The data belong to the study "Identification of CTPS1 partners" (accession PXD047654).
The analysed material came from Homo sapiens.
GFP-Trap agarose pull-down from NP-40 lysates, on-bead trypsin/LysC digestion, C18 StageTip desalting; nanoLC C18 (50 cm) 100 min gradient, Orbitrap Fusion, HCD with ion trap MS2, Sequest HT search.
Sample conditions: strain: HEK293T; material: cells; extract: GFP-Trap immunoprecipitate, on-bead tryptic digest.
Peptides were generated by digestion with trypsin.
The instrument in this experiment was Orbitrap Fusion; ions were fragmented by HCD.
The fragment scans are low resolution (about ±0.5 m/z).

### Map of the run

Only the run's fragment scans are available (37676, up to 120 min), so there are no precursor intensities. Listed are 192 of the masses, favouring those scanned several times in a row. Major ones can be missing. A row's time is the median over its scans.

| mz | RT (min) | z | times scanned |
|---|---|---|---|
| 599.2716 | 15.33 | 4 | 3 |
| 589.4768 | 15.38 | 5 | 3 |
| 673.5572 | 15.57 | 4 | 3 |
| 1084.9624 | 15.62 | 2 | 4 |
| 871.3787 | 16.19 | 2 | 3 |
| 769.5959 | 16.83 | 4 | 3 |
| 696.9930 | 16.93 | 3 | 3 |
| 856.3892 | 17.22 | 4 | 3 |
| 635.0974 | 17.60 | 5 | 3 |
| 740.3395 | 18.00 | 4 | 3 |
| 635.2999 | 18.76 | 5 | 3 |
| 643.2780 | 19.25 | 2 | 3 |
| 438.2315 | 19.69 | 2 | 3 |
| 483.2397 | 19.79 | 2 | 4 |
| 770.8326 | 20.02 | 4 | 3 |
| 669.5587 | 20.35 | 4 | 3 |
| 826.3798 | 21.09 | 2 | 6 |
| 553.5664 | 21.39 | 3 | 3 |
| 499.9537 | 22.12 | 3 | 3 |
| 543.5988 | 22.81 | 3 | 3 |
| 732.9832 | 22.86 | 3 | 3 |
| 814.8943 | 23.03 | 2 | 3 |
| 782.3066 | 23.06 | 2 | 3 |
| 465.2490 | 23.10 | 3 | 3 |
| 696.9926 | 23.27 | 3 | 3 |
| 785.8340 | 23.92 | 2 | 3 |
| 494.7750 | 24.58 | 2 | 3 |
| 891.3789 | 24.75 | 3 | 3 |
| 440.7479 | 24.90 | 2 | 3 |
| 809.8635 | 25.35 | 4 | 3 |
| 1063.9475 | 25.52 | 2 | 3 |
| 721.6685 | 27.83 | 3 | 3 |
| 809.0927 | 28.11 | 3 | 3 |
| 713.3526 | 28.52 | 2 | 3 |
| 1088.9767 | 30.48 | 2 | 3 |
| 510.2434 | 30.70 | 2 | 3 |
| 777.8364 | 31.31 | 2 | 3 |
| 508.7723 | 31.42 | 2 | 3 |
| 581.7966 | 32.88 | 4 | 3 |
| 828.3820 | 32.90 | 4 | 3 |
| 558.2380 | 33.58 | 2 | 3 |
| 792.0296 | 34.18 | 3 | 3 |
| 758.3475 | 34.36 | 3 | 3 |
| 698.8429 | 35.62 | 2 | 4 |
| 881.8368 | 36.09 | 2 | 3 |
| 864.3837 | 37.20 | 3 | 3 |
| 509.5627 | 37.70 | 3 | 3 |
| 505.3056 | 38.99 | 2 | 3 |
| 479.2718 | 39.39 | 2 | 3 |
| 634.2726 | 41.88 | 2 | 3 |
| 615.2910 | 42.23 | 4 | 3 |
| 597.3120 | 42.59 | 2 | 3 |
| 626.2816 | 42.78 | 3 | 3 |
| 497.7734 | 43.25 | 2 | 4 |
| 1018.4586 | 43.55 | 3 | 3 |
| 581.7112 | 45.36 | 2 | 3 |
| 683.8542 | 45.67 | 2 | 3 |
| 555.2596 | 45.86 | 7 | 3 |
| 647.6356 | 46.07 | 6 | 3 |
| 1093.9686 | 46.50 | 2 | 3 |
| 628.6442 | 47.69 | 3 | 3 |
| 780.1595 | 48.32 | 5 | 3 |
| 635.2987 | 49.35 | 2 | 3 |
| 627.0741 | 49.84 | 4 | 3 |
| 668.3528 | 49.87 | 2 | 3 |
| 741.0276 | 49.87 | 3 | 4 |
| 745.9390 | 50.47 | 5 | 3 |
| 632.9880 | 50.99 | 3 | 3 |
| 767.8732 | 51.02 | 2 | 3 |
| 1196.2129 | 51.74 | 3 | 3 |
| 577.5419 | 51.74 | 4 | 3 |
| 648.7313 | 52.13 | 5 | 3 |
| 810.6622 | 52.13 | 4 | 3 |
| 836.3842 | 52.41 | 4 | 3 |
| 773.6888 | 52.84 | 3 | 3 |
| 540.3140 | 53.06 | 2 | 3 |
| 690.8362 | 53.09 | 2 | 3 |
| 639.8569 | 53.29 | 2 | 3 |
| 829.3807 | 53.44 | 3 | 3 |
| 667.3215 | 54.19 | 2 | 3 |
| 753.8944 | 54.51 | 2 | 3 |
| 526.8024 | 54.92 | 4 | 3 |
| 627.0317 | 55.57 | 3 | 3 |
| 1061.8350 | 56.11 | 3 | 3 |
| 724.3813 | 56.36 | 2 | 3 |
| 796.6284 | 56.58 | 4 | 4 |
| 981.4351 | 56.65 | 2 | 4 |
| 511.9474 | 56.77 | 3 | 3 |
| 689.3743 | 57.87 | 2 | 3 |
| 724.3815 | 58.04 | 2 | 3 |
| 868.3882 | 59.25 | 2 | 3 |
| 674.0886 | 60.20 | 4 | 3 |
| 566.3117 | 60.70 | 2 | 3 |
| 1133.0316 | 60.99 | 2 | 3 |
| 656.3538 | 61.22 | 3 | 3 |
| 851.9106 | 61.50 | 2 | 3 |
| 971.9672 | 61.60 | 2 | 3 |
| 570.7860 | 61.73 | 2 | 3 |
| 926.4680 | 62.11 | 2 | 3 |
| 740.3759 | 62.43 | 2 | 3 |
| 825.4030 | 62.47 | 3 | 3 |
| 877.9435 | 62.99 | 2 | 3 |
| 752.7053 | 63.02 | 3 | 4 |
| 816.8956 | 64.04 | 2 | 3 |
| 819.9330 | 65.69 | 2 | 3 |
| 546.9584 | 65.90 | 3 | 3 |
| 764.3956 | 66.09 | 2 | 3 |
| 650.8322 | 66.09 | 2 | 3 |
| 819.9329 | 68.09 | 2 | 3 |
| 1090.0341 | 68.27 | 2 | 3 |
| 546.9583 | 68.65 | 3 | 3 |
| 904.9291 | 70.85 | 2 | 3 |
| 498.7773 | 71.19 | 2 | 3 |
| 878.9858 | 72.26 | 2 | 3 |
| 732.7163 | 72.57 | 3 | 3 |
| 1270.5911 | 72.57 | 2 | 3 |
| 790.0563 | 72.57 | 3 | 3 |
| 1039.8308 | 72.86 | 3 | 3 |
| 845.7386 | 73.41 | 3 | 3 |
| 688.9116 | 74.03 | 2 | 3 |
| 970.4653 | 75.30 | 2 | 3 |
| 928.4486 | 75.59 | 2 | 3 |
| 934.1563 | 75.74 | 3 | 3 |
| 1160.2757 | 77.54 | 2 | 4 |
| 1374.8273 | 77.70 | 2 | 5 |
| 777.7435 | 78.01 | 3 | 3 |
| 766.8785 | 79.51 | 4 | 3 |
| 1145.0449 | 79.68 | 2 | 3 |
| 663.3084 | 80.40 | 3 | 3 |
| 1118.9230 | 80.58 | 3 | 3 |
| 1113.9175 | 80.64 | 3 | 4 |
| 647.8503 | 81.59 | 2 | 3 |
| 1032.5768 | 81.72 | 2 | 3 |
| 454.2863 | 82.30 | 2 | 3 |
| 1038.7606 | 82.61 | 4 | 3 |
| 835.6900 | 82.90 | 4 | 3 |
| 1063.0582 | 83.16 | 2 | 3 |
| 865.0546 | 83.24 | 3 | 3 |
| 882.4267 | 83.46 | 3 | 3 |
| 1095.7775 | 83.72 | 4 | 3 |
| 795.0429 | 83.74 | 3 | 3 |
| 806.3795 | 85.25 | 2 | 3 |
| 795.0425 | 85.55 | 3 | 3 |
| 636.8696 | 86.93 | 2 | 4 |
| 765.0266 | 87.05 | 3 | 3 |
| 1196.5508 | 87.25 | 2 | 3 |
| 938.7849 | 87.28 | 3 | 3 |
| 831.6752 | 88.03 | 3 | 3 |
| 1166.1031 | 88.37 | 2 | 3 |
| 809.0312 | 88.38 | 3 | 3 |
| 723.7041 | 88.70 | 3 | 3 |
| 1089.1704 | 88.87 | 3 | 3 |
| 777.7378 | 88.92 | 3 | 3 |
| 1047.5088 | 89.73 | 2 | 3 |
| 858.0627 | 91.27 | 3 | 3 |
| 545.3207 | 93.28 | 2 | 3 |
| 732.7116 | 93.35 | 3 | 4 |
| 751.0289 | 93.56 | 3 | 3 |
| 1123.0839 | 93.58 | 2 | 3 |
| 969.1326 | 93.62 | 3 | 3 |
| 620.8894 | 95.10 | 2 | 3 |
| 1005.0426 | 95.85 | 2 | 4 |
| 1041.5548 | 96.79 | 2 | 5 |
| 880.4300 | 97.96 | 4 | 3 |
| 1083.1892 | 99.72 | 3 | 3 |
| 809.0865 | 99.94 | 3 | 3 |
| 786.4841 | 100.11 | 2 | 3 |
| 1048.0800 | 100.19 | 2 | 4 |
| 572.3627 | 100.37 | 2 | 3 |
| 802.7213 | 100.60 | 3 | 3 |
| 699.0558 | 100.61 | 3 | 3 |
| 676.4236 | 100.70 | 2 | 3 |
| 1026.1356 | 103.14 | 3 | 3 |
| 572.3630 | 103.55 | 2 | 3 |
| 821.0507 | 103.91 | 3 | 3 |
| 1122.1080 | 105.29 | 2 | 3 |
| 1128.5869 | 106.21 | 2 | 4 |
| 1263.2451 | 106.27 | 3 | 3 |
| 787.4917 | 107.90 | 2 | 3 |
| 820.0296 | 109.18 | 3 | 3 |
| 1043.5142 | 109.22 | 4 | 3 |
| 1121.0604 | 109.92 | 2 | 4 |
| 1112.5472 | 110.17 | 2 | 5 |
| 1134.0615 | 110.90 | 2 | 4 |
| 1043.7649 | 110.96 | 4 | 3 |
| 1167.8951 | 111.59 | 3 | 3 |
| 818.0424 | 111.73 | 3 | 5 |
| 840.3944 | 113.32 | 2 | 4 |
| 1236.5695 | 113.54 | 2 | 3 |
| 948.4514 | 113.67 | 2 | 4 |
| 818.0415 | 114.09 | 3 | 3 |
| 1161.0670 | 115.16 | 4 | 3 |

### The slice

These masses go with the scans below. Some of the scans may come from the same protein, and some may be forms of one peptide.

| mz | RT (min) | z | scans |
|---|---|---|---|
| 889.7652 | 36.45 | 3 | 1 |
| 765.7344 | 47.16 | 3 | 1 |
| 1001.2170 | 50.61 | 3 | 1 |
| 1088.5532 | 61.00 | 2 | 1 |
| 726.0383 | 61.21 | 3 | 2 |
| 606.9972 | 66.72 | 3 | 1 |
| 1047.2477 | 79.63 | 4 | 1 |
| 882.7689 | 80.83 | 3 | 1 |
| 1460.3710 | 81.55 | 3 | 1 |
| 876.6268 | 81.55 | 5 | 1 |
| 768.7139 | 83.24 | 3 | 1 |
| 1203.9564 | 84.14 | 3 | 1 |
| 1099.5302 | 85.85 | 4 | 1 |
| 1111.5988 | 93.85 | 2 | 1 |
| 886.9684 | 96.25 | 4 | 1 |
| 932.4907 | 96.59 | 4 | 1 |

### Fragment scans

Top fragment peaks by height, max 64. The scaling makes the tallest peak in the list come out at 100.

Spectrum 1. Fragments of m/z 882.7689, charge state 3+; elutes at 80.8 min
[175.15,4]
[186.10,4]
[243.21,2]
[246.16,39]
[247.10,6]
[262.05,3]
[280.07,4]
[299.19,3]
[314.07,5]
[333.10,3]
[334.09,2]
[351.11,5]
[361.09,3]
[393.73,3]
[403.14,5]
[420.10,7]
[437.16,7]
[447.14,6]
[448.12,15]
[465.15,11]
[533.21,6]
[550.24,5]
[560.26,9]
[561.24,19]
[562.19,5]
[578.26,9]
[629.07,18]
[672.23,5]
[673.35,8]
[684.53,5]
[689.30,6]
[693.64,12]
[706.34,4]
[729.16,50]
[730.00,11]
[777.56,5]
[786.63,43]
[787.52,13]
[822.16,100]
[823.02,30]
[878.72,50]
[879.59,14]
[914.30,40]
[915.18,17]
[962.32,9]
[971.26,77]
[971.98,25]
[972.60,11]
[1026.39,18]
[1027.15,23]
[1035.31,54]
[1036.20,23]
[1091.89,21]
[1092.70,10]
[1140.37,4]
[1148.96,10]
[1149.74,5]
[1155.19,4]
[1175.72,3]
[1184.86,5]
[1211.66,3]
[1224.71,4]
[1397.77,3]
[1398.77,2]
Labelled peaks:
822.16,y15++
971.26,y18++
1035.31,y19++
878.72,y16++
729.16,y13++
786.63,y14++ or y7+
914.30,y17++
246.16,y2+
1091.89,y20++
561.24,b5-NH3+
1026.39,y19-H2O++ or y19-NH3++
629.07,y11++
448.12,b4-NH3+
693.64,y12++
972.60,y9+
465.15,b4+
1148.96,y21++
578.26,b5+
560.26,b5-H2O+
673.35,y6+
437.16,a4+
447.14,b4-H2O+
689.30,b6-NH3+
550.24,a5+
562.19,b5-NH3+ isotope
351.11,b3+
777.56,y14-H2O++
175.15,y1+
280.07,b2+
706.34,b6+
333.10,b3-H2O+
393.73,y7++
262.05,b2-H2O+
361.09,y3+
Interpretation: QC(triox)ANLQNAIADAEQRGELALKDAR
Assignment confidence: 90%
From: Keratin, type II cytoskeletal 5 (KRT5, P13647) (or a close relative), a common contaminant

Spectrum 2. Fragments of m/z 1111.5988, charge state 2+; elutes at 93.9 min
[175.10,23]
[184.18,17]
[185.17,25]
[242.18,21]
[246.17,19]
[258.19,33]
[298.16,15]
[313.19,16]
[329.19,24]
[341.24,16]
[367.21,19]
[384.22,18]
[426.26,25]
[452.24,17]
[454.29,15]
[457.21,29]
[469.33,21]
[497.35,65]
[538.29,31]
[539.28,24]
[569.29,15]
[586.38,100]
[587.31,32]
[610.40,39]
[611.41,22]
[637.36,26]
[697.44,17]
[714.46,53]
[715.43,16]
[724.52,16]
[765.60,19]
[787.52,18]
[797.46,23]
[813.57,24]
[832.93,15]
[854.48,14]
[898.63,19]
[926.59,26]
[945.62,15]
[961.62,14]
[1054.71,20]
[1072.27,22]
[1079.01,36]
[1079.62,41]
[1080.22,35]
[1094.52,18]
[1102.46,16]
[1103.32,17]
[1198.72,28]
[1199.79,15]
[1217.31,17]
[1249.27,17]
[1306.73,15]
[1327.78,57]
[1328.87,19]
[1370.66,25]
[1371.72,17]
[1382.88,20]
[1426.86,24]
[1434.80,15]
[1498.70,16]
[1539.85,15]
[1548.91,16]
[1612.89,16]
Labelled peaks:
497.35,b5+
610.40,b6+
538.29,y4+
637.36,y5+
185.17,b2+
426.26,b4+
1370.66,y11+
175.10,y1+
469.33,a5+
898.63,y15++
246.17,y2+
1371.72,y11+ isotope
1498.70,y12+
298.16,b3+
Interpretation: ALLQAILQTEDM(ox)LKVYEAR isolated at M+1
Assignment confidence: 99%
From: Desmoplakin (DSP, P15924)

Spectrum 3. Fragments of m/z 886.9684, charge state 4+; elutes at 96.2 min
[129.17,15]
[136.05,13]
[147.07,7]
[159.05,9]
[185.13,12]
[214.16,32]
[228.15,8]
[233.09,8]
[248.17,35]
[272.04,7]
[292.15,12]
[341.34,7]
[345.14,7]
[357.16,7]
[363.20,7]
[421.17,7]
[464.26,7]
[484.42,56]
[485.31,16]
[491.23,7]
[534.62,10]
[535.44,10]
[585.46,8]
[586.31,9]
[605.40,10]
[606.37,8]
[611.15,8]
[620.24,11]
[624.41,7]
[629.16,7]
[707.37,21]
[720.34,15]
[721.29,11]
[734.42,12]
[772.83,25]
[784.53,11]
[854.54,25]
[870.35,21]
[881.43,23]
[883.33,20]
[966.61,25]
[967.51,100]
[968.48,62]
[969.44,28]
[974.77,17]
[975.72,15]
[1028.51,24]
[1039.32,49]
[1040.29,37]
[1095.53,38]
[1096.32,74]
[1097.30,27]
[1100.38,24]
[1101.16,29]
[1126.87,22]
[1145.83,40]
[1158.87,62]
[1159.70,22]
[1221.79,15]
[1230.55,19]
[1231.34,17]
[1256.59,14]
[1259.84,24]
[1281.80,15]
Labelled peaks:
967.51,y8+
968.48,y8+ isotope
484.42,y8++
1039.32,b19++
1095.53,b20++
248.17,y2+
1028.51,b10+
870.35,y7+
707.37,y6+
974.77,y26+++ or y17-H2O++
129.17,y1-H2O+
1256.59,y11+
136.05,immonium Y
620.24,y5+
159.05,b2+
228.15,b3-H2O+
585.46,y10++
629.16,y11++
624.41,b6+
345.14,y3-H2O+
363.20,y3+
147.07,y1+
491.23,y4+
Interpretation: GTSYQSPHGIPIDLLDRLLIVSTTPYSEKDTK
Assignment confidence: 99%
From: RuvB-like 2 (RUVBL2, Q9Y230)

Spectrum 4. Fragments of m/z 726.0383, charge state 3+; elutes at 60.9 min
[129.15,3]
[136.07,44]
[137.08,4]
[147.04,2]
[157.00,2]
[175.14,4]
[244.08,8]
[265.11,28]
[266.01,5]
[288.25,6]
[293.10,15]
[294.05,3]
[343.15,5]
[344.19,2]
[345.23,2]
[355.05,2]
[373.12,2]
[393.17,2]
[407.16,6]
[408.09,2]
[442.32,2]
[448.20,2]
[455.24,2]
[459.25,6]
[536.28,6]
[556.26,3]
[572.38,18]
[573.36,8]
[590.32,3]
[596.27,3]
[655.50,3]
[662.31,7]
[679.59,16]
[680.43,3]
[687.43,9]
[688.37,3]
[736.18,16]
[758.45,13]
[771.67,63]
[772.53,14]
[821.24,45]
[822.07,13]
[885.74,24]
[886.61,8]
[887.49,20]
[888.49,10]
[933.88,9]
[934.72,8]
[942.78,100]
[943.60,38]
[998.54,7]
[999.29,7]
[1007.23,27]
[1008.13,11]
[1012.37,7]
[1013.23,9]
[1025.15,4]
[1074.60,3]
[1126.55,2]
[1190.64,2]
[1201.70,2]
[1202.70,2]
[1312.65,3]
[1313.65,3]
Labelled peaks:
942.78,y17++
771.67,y14++
821.24,y15++
136.07,immonium Y
265.11,a2+
1007.23,y18++
885.74,y16++
887.49,y8+
572.38,y5+
736.18,y13++
679.59,y12++
293.10,b2+
758.45,y7+
888.49,y8+ isotope
687.43,y6+
573.36,y5+ isotope
407.16,b3+
459.25,y4+
288.25,y2+
536.28,b4+
175.14,y1+
442.32,y4-NH3+
345.23,y3+
1190.64,b10+
1201.70,y11+
1202.70,y11+ isotope
Interpretation: YENEVALRQSVEADINGLR
Assignment confidence: 99%
From: Keratin, type I cytoskeletal 10 (KRT10, P13645) (or a close relative), a common contaminant

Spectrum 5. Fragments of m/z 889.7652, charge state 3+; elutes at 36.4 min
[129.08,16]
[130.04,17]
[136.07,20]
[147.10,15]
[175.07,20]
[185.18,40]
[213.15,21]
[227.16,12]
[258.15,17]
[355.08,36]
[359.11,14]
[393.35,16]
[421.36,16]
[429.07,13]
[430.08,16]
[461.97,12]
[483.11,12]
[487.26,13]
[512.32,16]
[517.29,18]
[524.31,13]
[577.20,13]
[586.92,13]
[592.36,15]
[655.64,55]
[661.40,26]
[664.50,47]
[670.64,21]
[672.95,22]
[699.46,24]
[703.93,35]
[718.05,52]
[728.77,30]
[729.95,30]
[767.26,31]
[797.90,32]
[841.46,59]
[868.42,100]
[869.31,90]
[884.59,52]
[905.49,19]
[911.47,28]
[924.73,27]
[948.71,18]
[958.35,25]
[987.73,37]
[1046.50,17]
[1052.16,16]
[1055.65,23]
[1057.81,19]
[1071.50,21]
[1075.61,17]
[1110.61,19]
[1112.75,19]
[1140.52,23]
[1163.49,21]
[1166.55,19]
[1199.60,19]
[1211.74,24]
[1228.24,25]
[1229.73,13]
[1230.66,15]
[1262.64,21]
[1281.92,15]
Labelled peaks:
841.46,b20+++
655.64,b11-H2O++
718.05,b17+++
664.50,y5+
185.18,a2+
728.77,b12++
924.73,y7+
1228.24,y19++
1211.74,y9+
1140.52,b18++
1071.50,b9+
213.15,b2+
1199.60,b10+
1110.61,y8+
517.29,y4+
147.10,y1+
Interpretation: VIETNRENDKQETWM(ox)LM(ox)ELQK
Assignment confidence: 99%
From: Desmoplakin (DSP, P15924)

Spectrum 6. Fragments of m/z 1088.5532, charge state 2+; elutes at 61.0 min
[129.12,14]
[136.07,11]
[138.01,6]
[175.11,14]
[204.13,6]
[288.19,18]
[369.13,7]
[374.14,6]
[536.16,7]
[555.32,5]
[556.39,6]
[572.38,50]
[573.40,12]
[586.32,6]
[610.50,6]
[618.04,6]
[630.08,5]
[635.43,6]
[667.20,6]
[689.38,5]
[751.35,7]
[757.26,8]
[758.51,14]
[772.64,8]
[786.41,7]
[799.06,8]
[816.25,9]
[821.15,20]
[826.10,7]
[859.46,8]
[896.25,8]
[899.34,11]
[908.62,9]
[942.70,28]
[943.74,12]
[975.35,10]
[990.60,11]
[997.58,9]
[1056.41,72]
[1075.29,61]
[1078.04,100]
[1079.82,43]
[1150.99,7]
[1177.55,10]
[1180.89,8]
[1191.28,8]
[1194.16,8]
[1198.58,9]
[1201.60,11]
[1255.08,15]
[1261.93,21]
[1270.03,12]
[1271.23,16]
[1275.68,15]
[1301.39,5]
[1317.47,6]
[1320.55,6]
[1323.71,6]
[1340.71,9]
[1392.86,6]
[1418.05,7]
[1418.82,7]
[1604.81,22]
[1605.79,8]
The same neutral mass as scan 4, at another charge and at about the same time. The peaks in common include that scan's b4+, y1+, y2+, y5+, y7+, y11+, y15++ and y17++.
Labelled peaks:
572.38,y5+
1079.82,parent-H2O++
942.70,y17++
1604.81,b14+
821.15,y15++
288.19,y2+
758.51,y7+
175.11,y1+
573.40,y5+ isotope
1201.60,y11+
975.35,b8+
1340.71,y12-NH3+
859.46,b15++
1605.79,b14+ isotope
1418.82,b12+
536.16,b4+
635.43,b5+
555.32,y5-NH3+
689.38,b6-NH3+
Interpretation: YENEVALRQSVEADINGLR
Assignment confidence: 99%
From: Keratin, type I cytoskeletal 10 (KRT10, P13645) (or a close relative), a common contaminant

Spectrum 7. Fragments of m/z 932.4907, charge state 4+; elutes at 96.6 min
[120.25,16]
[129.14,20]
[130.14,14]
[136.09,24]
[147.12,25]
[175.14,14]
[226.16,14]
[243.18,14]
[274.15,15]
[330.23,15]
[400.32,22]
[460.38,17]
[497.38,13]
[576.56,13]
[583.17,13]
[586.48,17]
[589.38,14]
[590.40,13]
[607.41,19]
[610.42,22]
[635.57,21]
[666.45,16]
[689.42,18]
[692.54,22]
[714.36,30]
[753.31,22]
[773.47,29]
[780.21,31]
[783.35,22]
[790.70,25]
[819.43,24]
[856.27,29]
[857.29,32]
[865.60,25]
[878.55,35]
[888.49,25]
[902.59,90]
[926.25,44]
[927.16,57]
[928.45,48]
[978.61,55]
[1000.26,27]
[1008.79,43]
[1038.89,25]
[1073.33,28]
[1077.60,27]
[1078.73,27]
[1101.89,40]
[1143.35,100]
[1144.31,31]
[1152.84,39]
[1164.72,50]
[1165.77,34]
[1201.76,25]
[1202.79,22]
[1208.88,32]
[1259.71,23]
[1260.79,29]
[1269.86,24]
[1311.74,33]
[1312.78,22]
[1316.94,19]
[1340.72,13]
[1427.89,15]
Labelled peaks:
1143.35,b20-H2O++
902.59,b7+
978.61,y8+
1164.72,y10+
1008.79,b17++
1101.89,b19++ or y19++
1165.77,y10+ isotope
1311.74,y11+
1208.88,b21++
714.36,b12++
773.47,b6+
1073.33,b18++
1077.60,y9+
147.12,y1+
136.09,immonium Y
1312.78,y11+ isotope
610.42,b5+
129.14,a1+ or y1-H2O+
1316.94,b23-H2O++
607.41,y5+
460.38,y4+
120.25,immonium F
1427.89,b12+
589.38,y5-H2O+
243.18,y2-NH3+
583.17,y10++
1340.72,b11+
497.38,b4+
Interpretation: RQVLLYEPQVNSPKDFTEGTLFSVNQEFSLIK
Assignment confidence: 99%
From: Cullin-5 (CUL5, Q93034)

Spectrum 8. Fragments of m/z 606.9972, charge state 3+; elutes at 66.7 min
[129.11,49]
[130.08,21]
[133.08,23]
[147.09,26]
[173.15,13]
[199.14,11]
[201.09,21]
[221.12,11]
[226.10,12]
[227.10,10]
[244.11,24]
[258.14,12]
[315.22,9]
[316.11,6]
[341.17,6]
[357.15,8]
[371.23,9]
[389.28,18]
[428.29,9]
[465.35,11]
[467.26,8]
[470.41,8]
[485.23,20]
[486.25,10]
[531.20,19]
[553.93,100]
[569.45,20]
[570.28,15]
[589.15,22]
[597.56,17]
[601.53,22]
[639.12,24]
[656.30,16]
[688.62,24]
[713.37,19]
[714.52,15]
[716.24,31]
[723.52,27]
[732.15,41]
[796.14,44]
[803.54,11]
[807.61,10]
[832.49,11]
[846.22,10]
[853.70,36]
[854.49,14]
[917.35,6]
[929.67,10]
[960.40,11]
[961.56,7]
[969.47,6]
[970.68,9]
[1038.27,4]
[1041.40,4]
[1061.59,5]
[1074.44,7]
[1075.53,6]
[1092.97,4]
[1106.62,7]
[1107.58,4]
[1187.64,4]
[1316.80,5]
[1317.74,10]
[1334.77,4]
Labelled peaks:
553.93,y8++
129.11,y1-H2O+
796.14,y12++
732.15,y11++
853.70,y13++
716.24,b11++
147.09,y1+
201.09,a2+
569.45,y13+++
485.23,b4+
713.37,b6+
531.20,y12+++
389.28,y3+
258.14,y2-H2O+
803.54,y6+
371.23,y3-H2O+
467.26,b4-H2O+
357.15,b3+
1106.62,y8+
1316.80,y10-H2O+
1334.77,y10+
1107.58,y8+ isotope
Interpretation: IDKQIDFRLWDLEK
Assignment confidence: 99%
From: Desmoplakin (DSP, P15924)

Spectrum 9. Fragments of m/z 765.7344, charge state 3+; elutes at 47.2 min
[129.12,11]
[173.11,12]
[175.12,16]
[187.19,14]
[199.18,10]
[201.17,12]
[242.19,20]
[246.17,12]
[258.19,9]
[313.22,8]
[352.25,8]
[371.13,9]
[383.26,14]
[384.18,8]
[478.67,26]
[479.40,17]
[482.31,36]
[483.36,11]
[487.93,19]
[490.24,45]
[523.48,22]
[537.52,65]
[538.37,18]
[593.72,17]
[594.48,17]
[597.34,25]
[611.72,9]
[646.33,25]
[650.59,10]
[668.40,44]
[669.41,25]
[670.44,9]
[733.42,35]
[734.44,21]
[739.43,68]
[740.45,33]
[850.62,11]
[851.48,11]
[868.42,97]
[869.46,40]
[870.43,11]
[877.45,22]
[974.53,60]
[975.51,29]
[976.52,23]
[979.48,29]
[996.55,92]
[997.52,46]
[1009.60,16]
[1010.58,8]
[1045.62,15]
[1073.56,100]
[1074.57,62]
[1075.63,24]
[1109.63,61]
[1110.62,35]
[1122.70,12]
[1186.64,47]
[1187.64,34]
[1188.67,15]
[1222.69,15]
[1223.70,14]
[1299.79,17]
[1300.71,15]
Labelled peaks:
1073.56,b10+
868.42,y8+
996.55,y9+
739.43,y7+
537.52,b10++
1074.57,b10+ isotope
1109.63,y10+
974.53,b9+
1186.64,b11+
997.52,y9+ isotope
668.40,y6+
869.46,y8+ isotope
482.31,y4+
733.42,b6+ or y14++
1110.62,y10+ isotope
1187.64,b11+ isotope
740.45,y7+ isotope
975.51,b9+ isotope
979.48,y9-NH3+
597.34,y5+
646.33,b5+
669.41,y6+ isotope
487.93,b9++
1299.79,b12+
593.72,b11++ or y17+++
175.12,y1+
1300.71,b12+ isotope
1222.69,y11+
1223.70,y11+ isotope
383.26,y3+
246.17,y2+
129.12,a1+
851.48,y8-NH3+
483.36,y4+ isotope
650.59,b12++
258.19,b2+
611.72,y11++
Interpretation: RTM(ox)IQSPSGVILQEAADVHAR
Assignment confidence: 99%
From: Desmoplakin (DSP, P15924)

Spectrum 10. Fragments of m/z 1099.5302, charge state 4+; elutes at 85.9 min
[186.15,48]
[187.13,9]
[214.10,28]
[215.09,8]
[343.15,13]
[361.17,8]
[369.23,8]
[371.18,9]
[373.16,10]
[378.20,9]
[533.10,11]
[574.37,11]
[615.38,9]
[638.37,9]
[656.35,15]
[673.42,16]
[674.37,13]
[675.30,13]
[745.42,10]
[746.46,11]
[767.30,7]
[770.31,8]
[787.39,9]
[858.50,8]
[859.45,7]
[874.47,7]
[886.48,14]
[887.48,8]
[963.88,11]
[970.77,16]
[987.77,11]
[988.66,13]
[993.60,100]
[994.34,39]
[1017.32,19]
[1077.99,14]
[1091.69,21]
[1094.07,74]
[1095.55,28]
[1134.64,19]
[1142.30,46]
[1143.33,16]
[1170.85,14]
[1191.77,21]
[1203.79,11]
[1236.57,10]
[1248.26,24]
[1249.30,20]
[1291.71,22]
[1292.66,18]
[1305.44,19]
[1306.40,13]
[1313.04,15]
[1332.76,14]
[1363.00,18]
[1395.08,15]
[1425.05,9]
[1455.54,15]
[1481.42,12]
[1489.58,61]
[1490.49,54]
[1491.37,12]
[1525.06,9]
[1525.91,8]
Labelled peaks:
993.60,y25+++
1489.58,y25++
186.15,a2+
214.10,b2+
1305.44,y21++
1363.00,y22++
673.42,b7+
1313.04,y34+++
656.35,y5-H2O+ or b7-NH3+
1170.85,y30+++
886.48,b9+
1203.79,y31+++
574.37,b6+
745.42,y6+
373.16,y6++
787.39,b8+
1525.06,y26++
770.31,b8-NH3+
858.50,y7+
887.48,b9+ isotope
Interpretation: NVSTGDVNVEM(ox)NAAPGVDLTQLLNNM(diox)RSQYEQLAEQNRK
Assignment confidence: 30%
From: Keratin, type I cytoskeletal 10 (KRT10, P13645) (or a close relative), a common contaminant, if the peptide is right

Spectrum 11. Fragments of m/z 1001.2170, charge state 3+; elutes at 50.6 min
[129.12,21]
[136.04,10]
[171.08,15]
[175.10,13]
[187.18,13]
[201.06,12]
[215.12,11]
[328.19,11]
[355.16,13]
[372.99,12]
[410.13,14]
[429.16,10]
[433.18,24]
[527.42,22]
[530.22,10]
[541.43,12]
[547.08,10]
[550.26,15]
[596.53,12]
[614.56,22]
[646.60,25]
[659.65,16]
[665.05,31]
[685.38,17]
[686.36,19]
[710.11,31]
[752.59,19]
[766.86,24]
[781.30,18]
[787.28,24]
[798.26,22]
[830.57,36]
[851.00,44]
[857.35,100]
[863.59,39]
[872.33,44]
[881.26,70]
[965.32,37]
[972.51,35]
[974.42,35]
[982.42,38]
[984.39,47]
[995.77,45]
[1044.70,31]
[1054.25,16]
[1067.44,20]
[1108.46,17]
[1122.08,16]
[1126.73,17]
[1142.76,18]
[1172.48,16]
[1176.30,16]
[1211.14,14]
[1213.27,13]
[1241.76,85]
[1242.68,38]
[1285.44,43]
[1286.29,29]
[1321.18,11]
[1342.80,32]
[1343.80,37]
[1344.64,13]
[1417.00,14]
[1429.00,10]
Labelled peaks:
857.35,y25+++
1241.76,y13+
881.26,b16++
995.77,y20++
1285.44,y25++
1242.68,y13+ isotope
830.57,b15++
1342.80,y14+ or y26++
710.11,b13++
433.18,b4+
766.86,b14++
787.28,b7+
527.42,y5+
614.56,y6+
129.12,y1-H2O+
1067.44,b20++
1108.46,y22++ or b10-NH3+
1126.73,y12-H2O+
1172.48,y23++
171.08,b2+
201.06,y2-NH3+
530.22,b5+
Interpretation: VAFDPEQKPLHGVLKTPTSSPASSPLVAK
Assignment confidence: 98%
From: Ribosomal RNA processing protein 1 homolog B (RRP1B, Q14684)

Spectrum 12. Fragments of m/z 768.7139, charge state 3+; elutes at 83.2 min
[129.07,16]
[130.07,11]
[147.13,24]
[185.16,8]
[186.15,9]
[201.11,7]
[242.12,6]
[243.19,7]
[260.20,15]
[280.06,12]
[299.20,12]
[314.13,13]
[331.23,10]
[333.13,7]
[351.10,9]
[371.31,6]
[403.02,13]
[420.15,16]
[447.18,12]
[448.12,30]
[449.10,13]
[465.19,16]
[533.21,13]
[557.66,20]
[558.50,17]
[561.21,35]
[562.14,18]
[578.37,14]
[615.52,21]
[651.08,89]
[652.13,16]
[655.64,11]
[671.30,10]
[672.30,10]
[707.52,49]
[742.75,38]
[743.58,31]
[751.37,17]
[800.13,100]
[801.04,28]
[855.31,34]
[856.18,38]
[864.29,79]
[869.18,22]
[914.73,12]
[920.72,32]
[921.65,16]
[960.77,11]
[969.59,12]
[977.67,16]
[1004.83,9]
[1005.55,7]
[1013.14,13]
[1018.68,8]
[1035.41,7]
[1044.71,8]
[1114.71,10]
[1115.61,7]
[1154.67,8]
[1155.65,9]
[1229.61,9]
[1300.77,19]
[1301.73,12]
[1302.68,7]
Compared with scan 1, this peptide measures about 342.16 Da lighter. Recurring here: scan 1's b2+, b3+, b4+ and b5+. Shifted by that mass, divided by the ion's charge: that scan's y6+ to 331.23 (y3+ here), y13++ to 557.66 (y10++ here), y15++ to 651.08 (y12++ here), y16++ to 707.52 (y13++ here), y17++ to 742.75 (y14++ here).
Labelled peaks:
800.13,y15++
651.08,y12++
864.29,y16++
707.52,y13++
742.75,y14++
561.21,b5-NH3+
920.72,y17++
448.12,b4-NH3+
147.13,y1+
615.52,y11++
557.66,y10++
1300.77,y12+
129.07,y1-H2O+
977.67,y18++
465.19,b4+
260.20,y2+
578.37,b5+
1013.14,y19++
914.73,y8+
447.18,b4-H2O+
280.06,b2+
1301.73,y12+ isotope
1114.71,y10+
331.23,y3+
351.10,b3+
1229.61,y11+
243.19,y2-NH3+
333.13,b3-H2O+
1115.61,y10+ isotope
242.12,y2-H2O+
Interpretation: QC(triox)ANLQNAIADAEQRGELALK
Assignment confidence: 85%
From: Keratin, type II cytoskeletal 5 (KRT5, P13647) (or a close relative), a common contaminant

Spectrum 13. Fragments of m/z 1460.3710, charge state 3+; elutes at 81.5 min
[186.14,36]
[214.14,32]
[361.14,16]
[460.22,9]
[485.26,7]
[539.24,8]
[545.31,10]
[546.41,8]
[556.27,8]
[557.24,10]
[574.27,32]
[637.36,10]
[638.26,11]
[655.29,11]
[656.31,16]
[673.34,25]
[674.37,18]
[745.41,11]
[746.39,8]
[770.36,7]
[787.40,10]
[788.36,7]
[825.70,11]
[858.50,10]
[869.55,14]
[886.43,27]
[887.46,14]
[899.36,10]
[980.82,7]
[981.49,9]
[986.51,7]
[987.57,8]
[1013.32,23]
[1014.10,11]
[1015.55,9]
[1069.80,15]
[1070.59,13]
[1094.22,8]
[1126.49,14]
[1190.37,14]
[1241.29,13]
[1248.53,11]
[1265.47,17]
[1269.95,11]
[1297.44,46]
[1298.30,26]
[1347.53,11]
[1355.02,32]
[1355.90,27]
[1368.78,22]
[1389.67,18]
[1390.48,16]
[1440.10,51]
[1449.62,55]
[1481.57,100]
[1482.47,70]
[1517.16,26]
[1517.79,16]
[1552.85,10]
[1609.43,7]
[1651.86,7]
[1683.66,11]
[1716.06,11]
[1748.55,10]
Labelled peaks:
1481.57,y25++
1297.44,y21++
186.14,a2+
214.14,b2+
574.27,b6+
1355.02,y22++
886.43,b9+
1517.16,y26++
673.34,b7+
1389.67,y11-NH3+ or y37+++
674.37,y5+
656.31,b7-NH3+ or y5-H2O+
1069.80,y17++
1190.37,y19++
887.46,b9+ isotope
655.29,b7-H2O+
1347.53,b13+
825.70,y13++
745.41,y6+
1248.53,a12+
858.50,y7+
545.31,y4+
787.40,b8+
557.24,b6-NH3+
1015.55,b10+
556.27,b6-H2O+
987.57,a10+
1609.43,y28++
986.51,y8+
770.36,b8-NH3+
Interpretation: NVSTGDVNVEM(ox)NAAPGVDLTQLLNNM(ox)RSQYEQLAEQNRK
Assignment confidence: 99%
From: Keratin, type I cytoskeletal 10 (KRT10, P13645) (or a close relative), a common contaminant

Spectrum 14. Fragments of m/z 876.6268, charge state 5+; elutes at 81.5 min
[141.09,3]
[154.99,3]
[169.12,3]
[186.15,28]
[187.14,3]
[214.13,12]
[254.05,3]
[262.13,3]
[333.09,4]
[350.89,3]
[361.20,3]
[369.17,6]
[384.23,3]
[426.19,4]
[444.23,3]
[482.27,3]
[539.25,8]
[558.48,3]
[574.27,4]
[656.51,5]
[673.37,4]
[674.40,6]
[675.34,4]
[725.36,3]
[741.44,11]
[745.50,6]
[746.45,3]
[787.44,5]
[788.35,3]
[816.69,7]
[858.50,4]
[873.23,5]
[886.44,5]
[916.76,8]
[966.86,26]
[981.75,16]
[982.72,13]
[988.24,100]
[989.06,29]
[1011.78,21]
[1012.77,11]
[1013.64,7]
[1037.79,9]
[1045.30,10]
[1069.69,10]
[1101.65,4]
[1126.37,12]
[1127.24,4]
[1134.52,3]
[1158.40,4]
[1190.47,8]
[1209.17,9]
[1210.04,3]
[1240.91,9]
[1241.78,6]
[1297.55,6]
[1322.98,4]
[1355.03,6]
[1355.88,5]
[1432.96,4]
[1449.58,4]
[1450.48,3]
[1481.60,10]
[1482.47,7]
The same neutral mass as scan 13, in a different charge state and at about the same time. Recurring here: that scan's b7+, b8+, b9+, y5+, y6+, y7+, y17++ and y25++.
Labelled peaks:
988.24,y25+++
186.15,a2+
1011.78,y26+++
214.13,b2+
1126.37,y18++
1481.60,y25++
1069.69,y17++
1240.91,y20++
674.40,y5+
745.50,y6+
886.44,b9+
787.44,b8+
673.37,b7+
574.27,b6+
1432.96,y24++
858.50,y7+
1134.52,a11+
558.48,y9++
746.45,y6+ isotope
788.35,b8+ isotope
384.23,b4-H2O+
Interpretation: NVSTGDVNVEM(ox)NAAPGVDLTQLLNNM(ox)RSQYEQLAEQNRK
Assignment confidence: 98%
From: Keratin, type I cytoskeletal 10 (KRT10, P13645) (or a close relative), a common contaminant

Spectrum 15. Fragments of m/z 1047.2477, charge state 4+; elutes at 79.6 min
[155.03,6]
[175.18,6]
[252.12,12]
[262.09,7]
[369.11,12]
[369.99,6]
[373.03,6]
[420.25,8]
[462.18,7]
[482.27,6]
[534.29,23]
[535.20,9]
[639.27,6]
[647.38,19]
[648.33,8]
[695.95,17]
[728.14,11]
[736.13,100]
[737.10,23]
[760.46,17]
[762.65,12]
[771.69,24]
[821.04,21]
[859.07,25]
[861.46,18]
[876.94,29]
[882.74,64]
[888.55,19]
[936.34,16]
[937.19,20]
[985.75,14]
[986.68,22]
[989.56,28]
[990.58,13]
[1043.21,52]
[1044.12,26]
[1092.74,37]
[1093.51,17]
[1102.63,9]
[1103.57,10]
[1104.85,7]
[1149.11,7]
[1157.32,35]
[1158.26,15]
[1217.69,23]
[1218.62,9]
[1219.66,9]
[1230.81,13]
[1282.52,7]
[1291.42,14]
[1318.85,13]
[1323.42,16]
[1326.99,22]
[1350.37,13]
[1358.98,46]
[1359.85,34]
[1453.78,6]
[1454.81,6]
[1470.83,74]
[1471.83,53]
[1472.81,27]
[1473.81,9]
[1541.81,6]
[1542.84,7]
Labelled peaks:
736.13,y13++
1470.83,y13+
882.74,b23+++
1471.83,y13+ isotope
1358.98,b24++
1092.74,b19++
1157.32,b20++
989.56,y8+
859.07,b22+++
771.69,y14++ or b20+++
534.29,y4+
1217.69,y10+
821.04,b21+++
888.55,y7+
647.38,y5+
695.95,b18+++
760.46,y6+
936.34,b16++
1323.42,b23++
990.58,y8+ isotope
1230.81,b21++
252.12,b2+
1102.63,y9+
1218.62,y10+ isotope
535.20,y4+ isotope
420.25,y3+
648.33,y5+ isotope
1149.11,y21-H2O++
1542.84,b28++
482.27,a4+
1541.81,y14+
1453.78,y13-NH3+
1454.81,y13-NH3+ isotope
175.18,y1+
639.27,b5+
Interpretation: NHEEEM(ox)KDLRNVSTGDVNVEM(ox)NAAPGVDLTQLLNNMR
Assignment confidence: 99%
From: Keratin, type I cytoskeletal 10 (KRT10, P13645) (or a close relative), a common contaminant

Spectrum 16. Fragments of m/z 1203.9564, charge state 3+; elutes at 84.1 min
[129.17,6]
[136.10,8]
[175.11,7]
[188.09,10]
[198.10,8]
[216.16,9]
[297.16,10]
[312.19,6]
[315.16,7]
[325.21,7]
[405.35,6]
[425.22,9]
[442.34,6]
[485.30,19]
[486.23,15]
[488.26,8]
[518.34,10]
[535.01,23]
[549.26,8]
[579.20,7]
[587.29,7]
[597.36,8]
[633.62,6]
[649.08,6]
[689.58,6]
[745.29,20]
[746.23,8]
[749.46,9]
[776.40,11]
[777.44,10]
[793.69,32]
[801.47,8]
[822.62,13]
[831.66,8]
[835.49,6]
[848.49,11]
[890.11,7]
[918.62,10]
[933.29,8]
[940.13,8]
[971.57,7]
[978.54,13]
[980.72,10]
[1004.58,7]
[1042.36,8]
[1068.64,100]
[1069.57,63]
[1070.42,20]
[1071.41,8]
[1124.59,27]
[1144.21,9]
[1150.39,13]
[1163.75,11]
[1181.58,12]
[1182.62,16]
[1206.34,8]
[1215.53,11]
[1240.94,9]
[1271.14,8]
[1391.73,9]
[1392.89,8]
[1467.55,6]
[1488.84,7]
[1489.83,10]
Labelled peaks:
1068.64,y11+
1069.57,y11+ isotope
793.69,y16++
535.01,y11++
978.54,b10+
1181.58,y12+
1163.75,y12-H2O+
216.16,y4++
1391.73,y14+
425.22,b4+
597.36,b6+
1271.14,b25++
1392.89,y14+ isotope
801.47,y8+
488.26,y5+
971.57,y10+
890.11,b17++
175.11,y1+
579.20,b6-H2O+
1488.84,y15+
312.19,b3+
Interpretation: TPLLGDGPRAPFNQEGQSTGPPPLIPGLGQQGAQGR isolated at M+1
Assignment confidence: 85%
From: pre-mRNA 3' end processing protein WDR33 (WDR33, Q9C0J8)

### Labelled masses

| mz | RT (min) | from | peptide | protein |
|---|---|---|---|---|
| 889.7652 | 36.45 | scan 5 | VIETNRENDKQETWM(ox)LM(ox)ELQK | DSP |
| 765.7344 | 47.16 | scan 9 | RTM(ox)IQSPSGVILQEAADVHAR | DSP |
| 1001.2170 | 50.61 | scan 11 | VAFDPEQKPLHGVLKTPTSSPASSPLVAK | RRP1B |
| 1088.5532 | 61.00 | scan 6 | YENEVALRQSVEADINGLR | KRT10 (or a close relative), a contaminant |
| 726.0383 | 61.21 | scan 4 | YENEVALRQSVEADINGLR | KRT10 (or a close relative), a contaminant |
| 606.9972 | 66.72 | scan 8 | IDKQIDFRLWDLEK | DSP |
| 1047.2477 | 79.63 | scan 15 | NHEEEM(ox)KDLRNVSTGDVNVEM(ox)NAAPGVDLTQLLNNMR | KRT10 (or a close relative), a contaminant |
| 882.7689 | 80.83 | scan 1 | QC(triox)ANLQNAIADAEQRGELALKDAR | KRT5 (or a close relative), a contaminant |
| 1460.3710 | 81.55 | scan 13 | NVSTGDVNVEM(ox)NAAPGVDLTQLLNNM(ox)RSQYEQLAEQNRK | KRT10 (or a close relative), a contaminant |
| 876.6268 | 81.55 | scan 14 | NVSTGDVNVEM(ox)NAAPGVDLTQLLNNM(ox)RSQYEQLAEQNRK | KRT10 (or a close relative), a contaminant |
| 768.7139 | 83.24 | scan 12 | QC(triox)ANLQNAIADAEQRGELALK | KRT5 (or a close relative), a contaminant |
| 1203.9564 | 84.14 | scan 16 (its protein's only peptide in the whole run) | TPLLGDGPRAPFNQEGQSTGPPPLIPGLGQQGAQGR isolated at M+1 | WDR33 (rests on one peptide) |
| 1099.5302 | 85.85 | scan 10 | NVSTGDVNVEM(ox)NAAPGVDLTQLLNNM(diox)RSQYEQLAEQNRK (only a guess) | KRT10 (or a close relative), a contaminant, if the peptide is right |
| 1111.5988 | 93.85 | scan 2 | ALLQAILQTEDM(ox)LKVYEAR isolated at M+1 | DSP |
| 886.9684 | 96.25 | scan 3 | GTSYQSPHGIPIDLLDRLLIVSTTPYSEKDTK | RUVBL2 |
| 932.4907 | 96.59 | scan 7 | RQVLLYEPQVNSPKDFTEGTLFSVNQEFSLIK | CUL5 |

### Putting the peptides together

- Scans 1 and 12: 2 peptides of Keratin, type II cytoskeletal 5 (KRT5, P13647), a common contaminant. These scans cover residues 406-429 of its 590 residues.
- Scans 2, 5, 8 and 9: 4 peptides of Desmoplakin (DSP, P15924). These scans cover residues 654-674, 772-790, 870-883 and 982-1002 of its 2871 residues.
- Scans 4, 6, 13, 14 and 15: 3 peptides of Keratin, type I cytoskeletal 10 (KRT10, P13645), a common contaminant. These scans cover residues 238-256 and 286-334 of its 584 residues. Scan 10 may belong here too.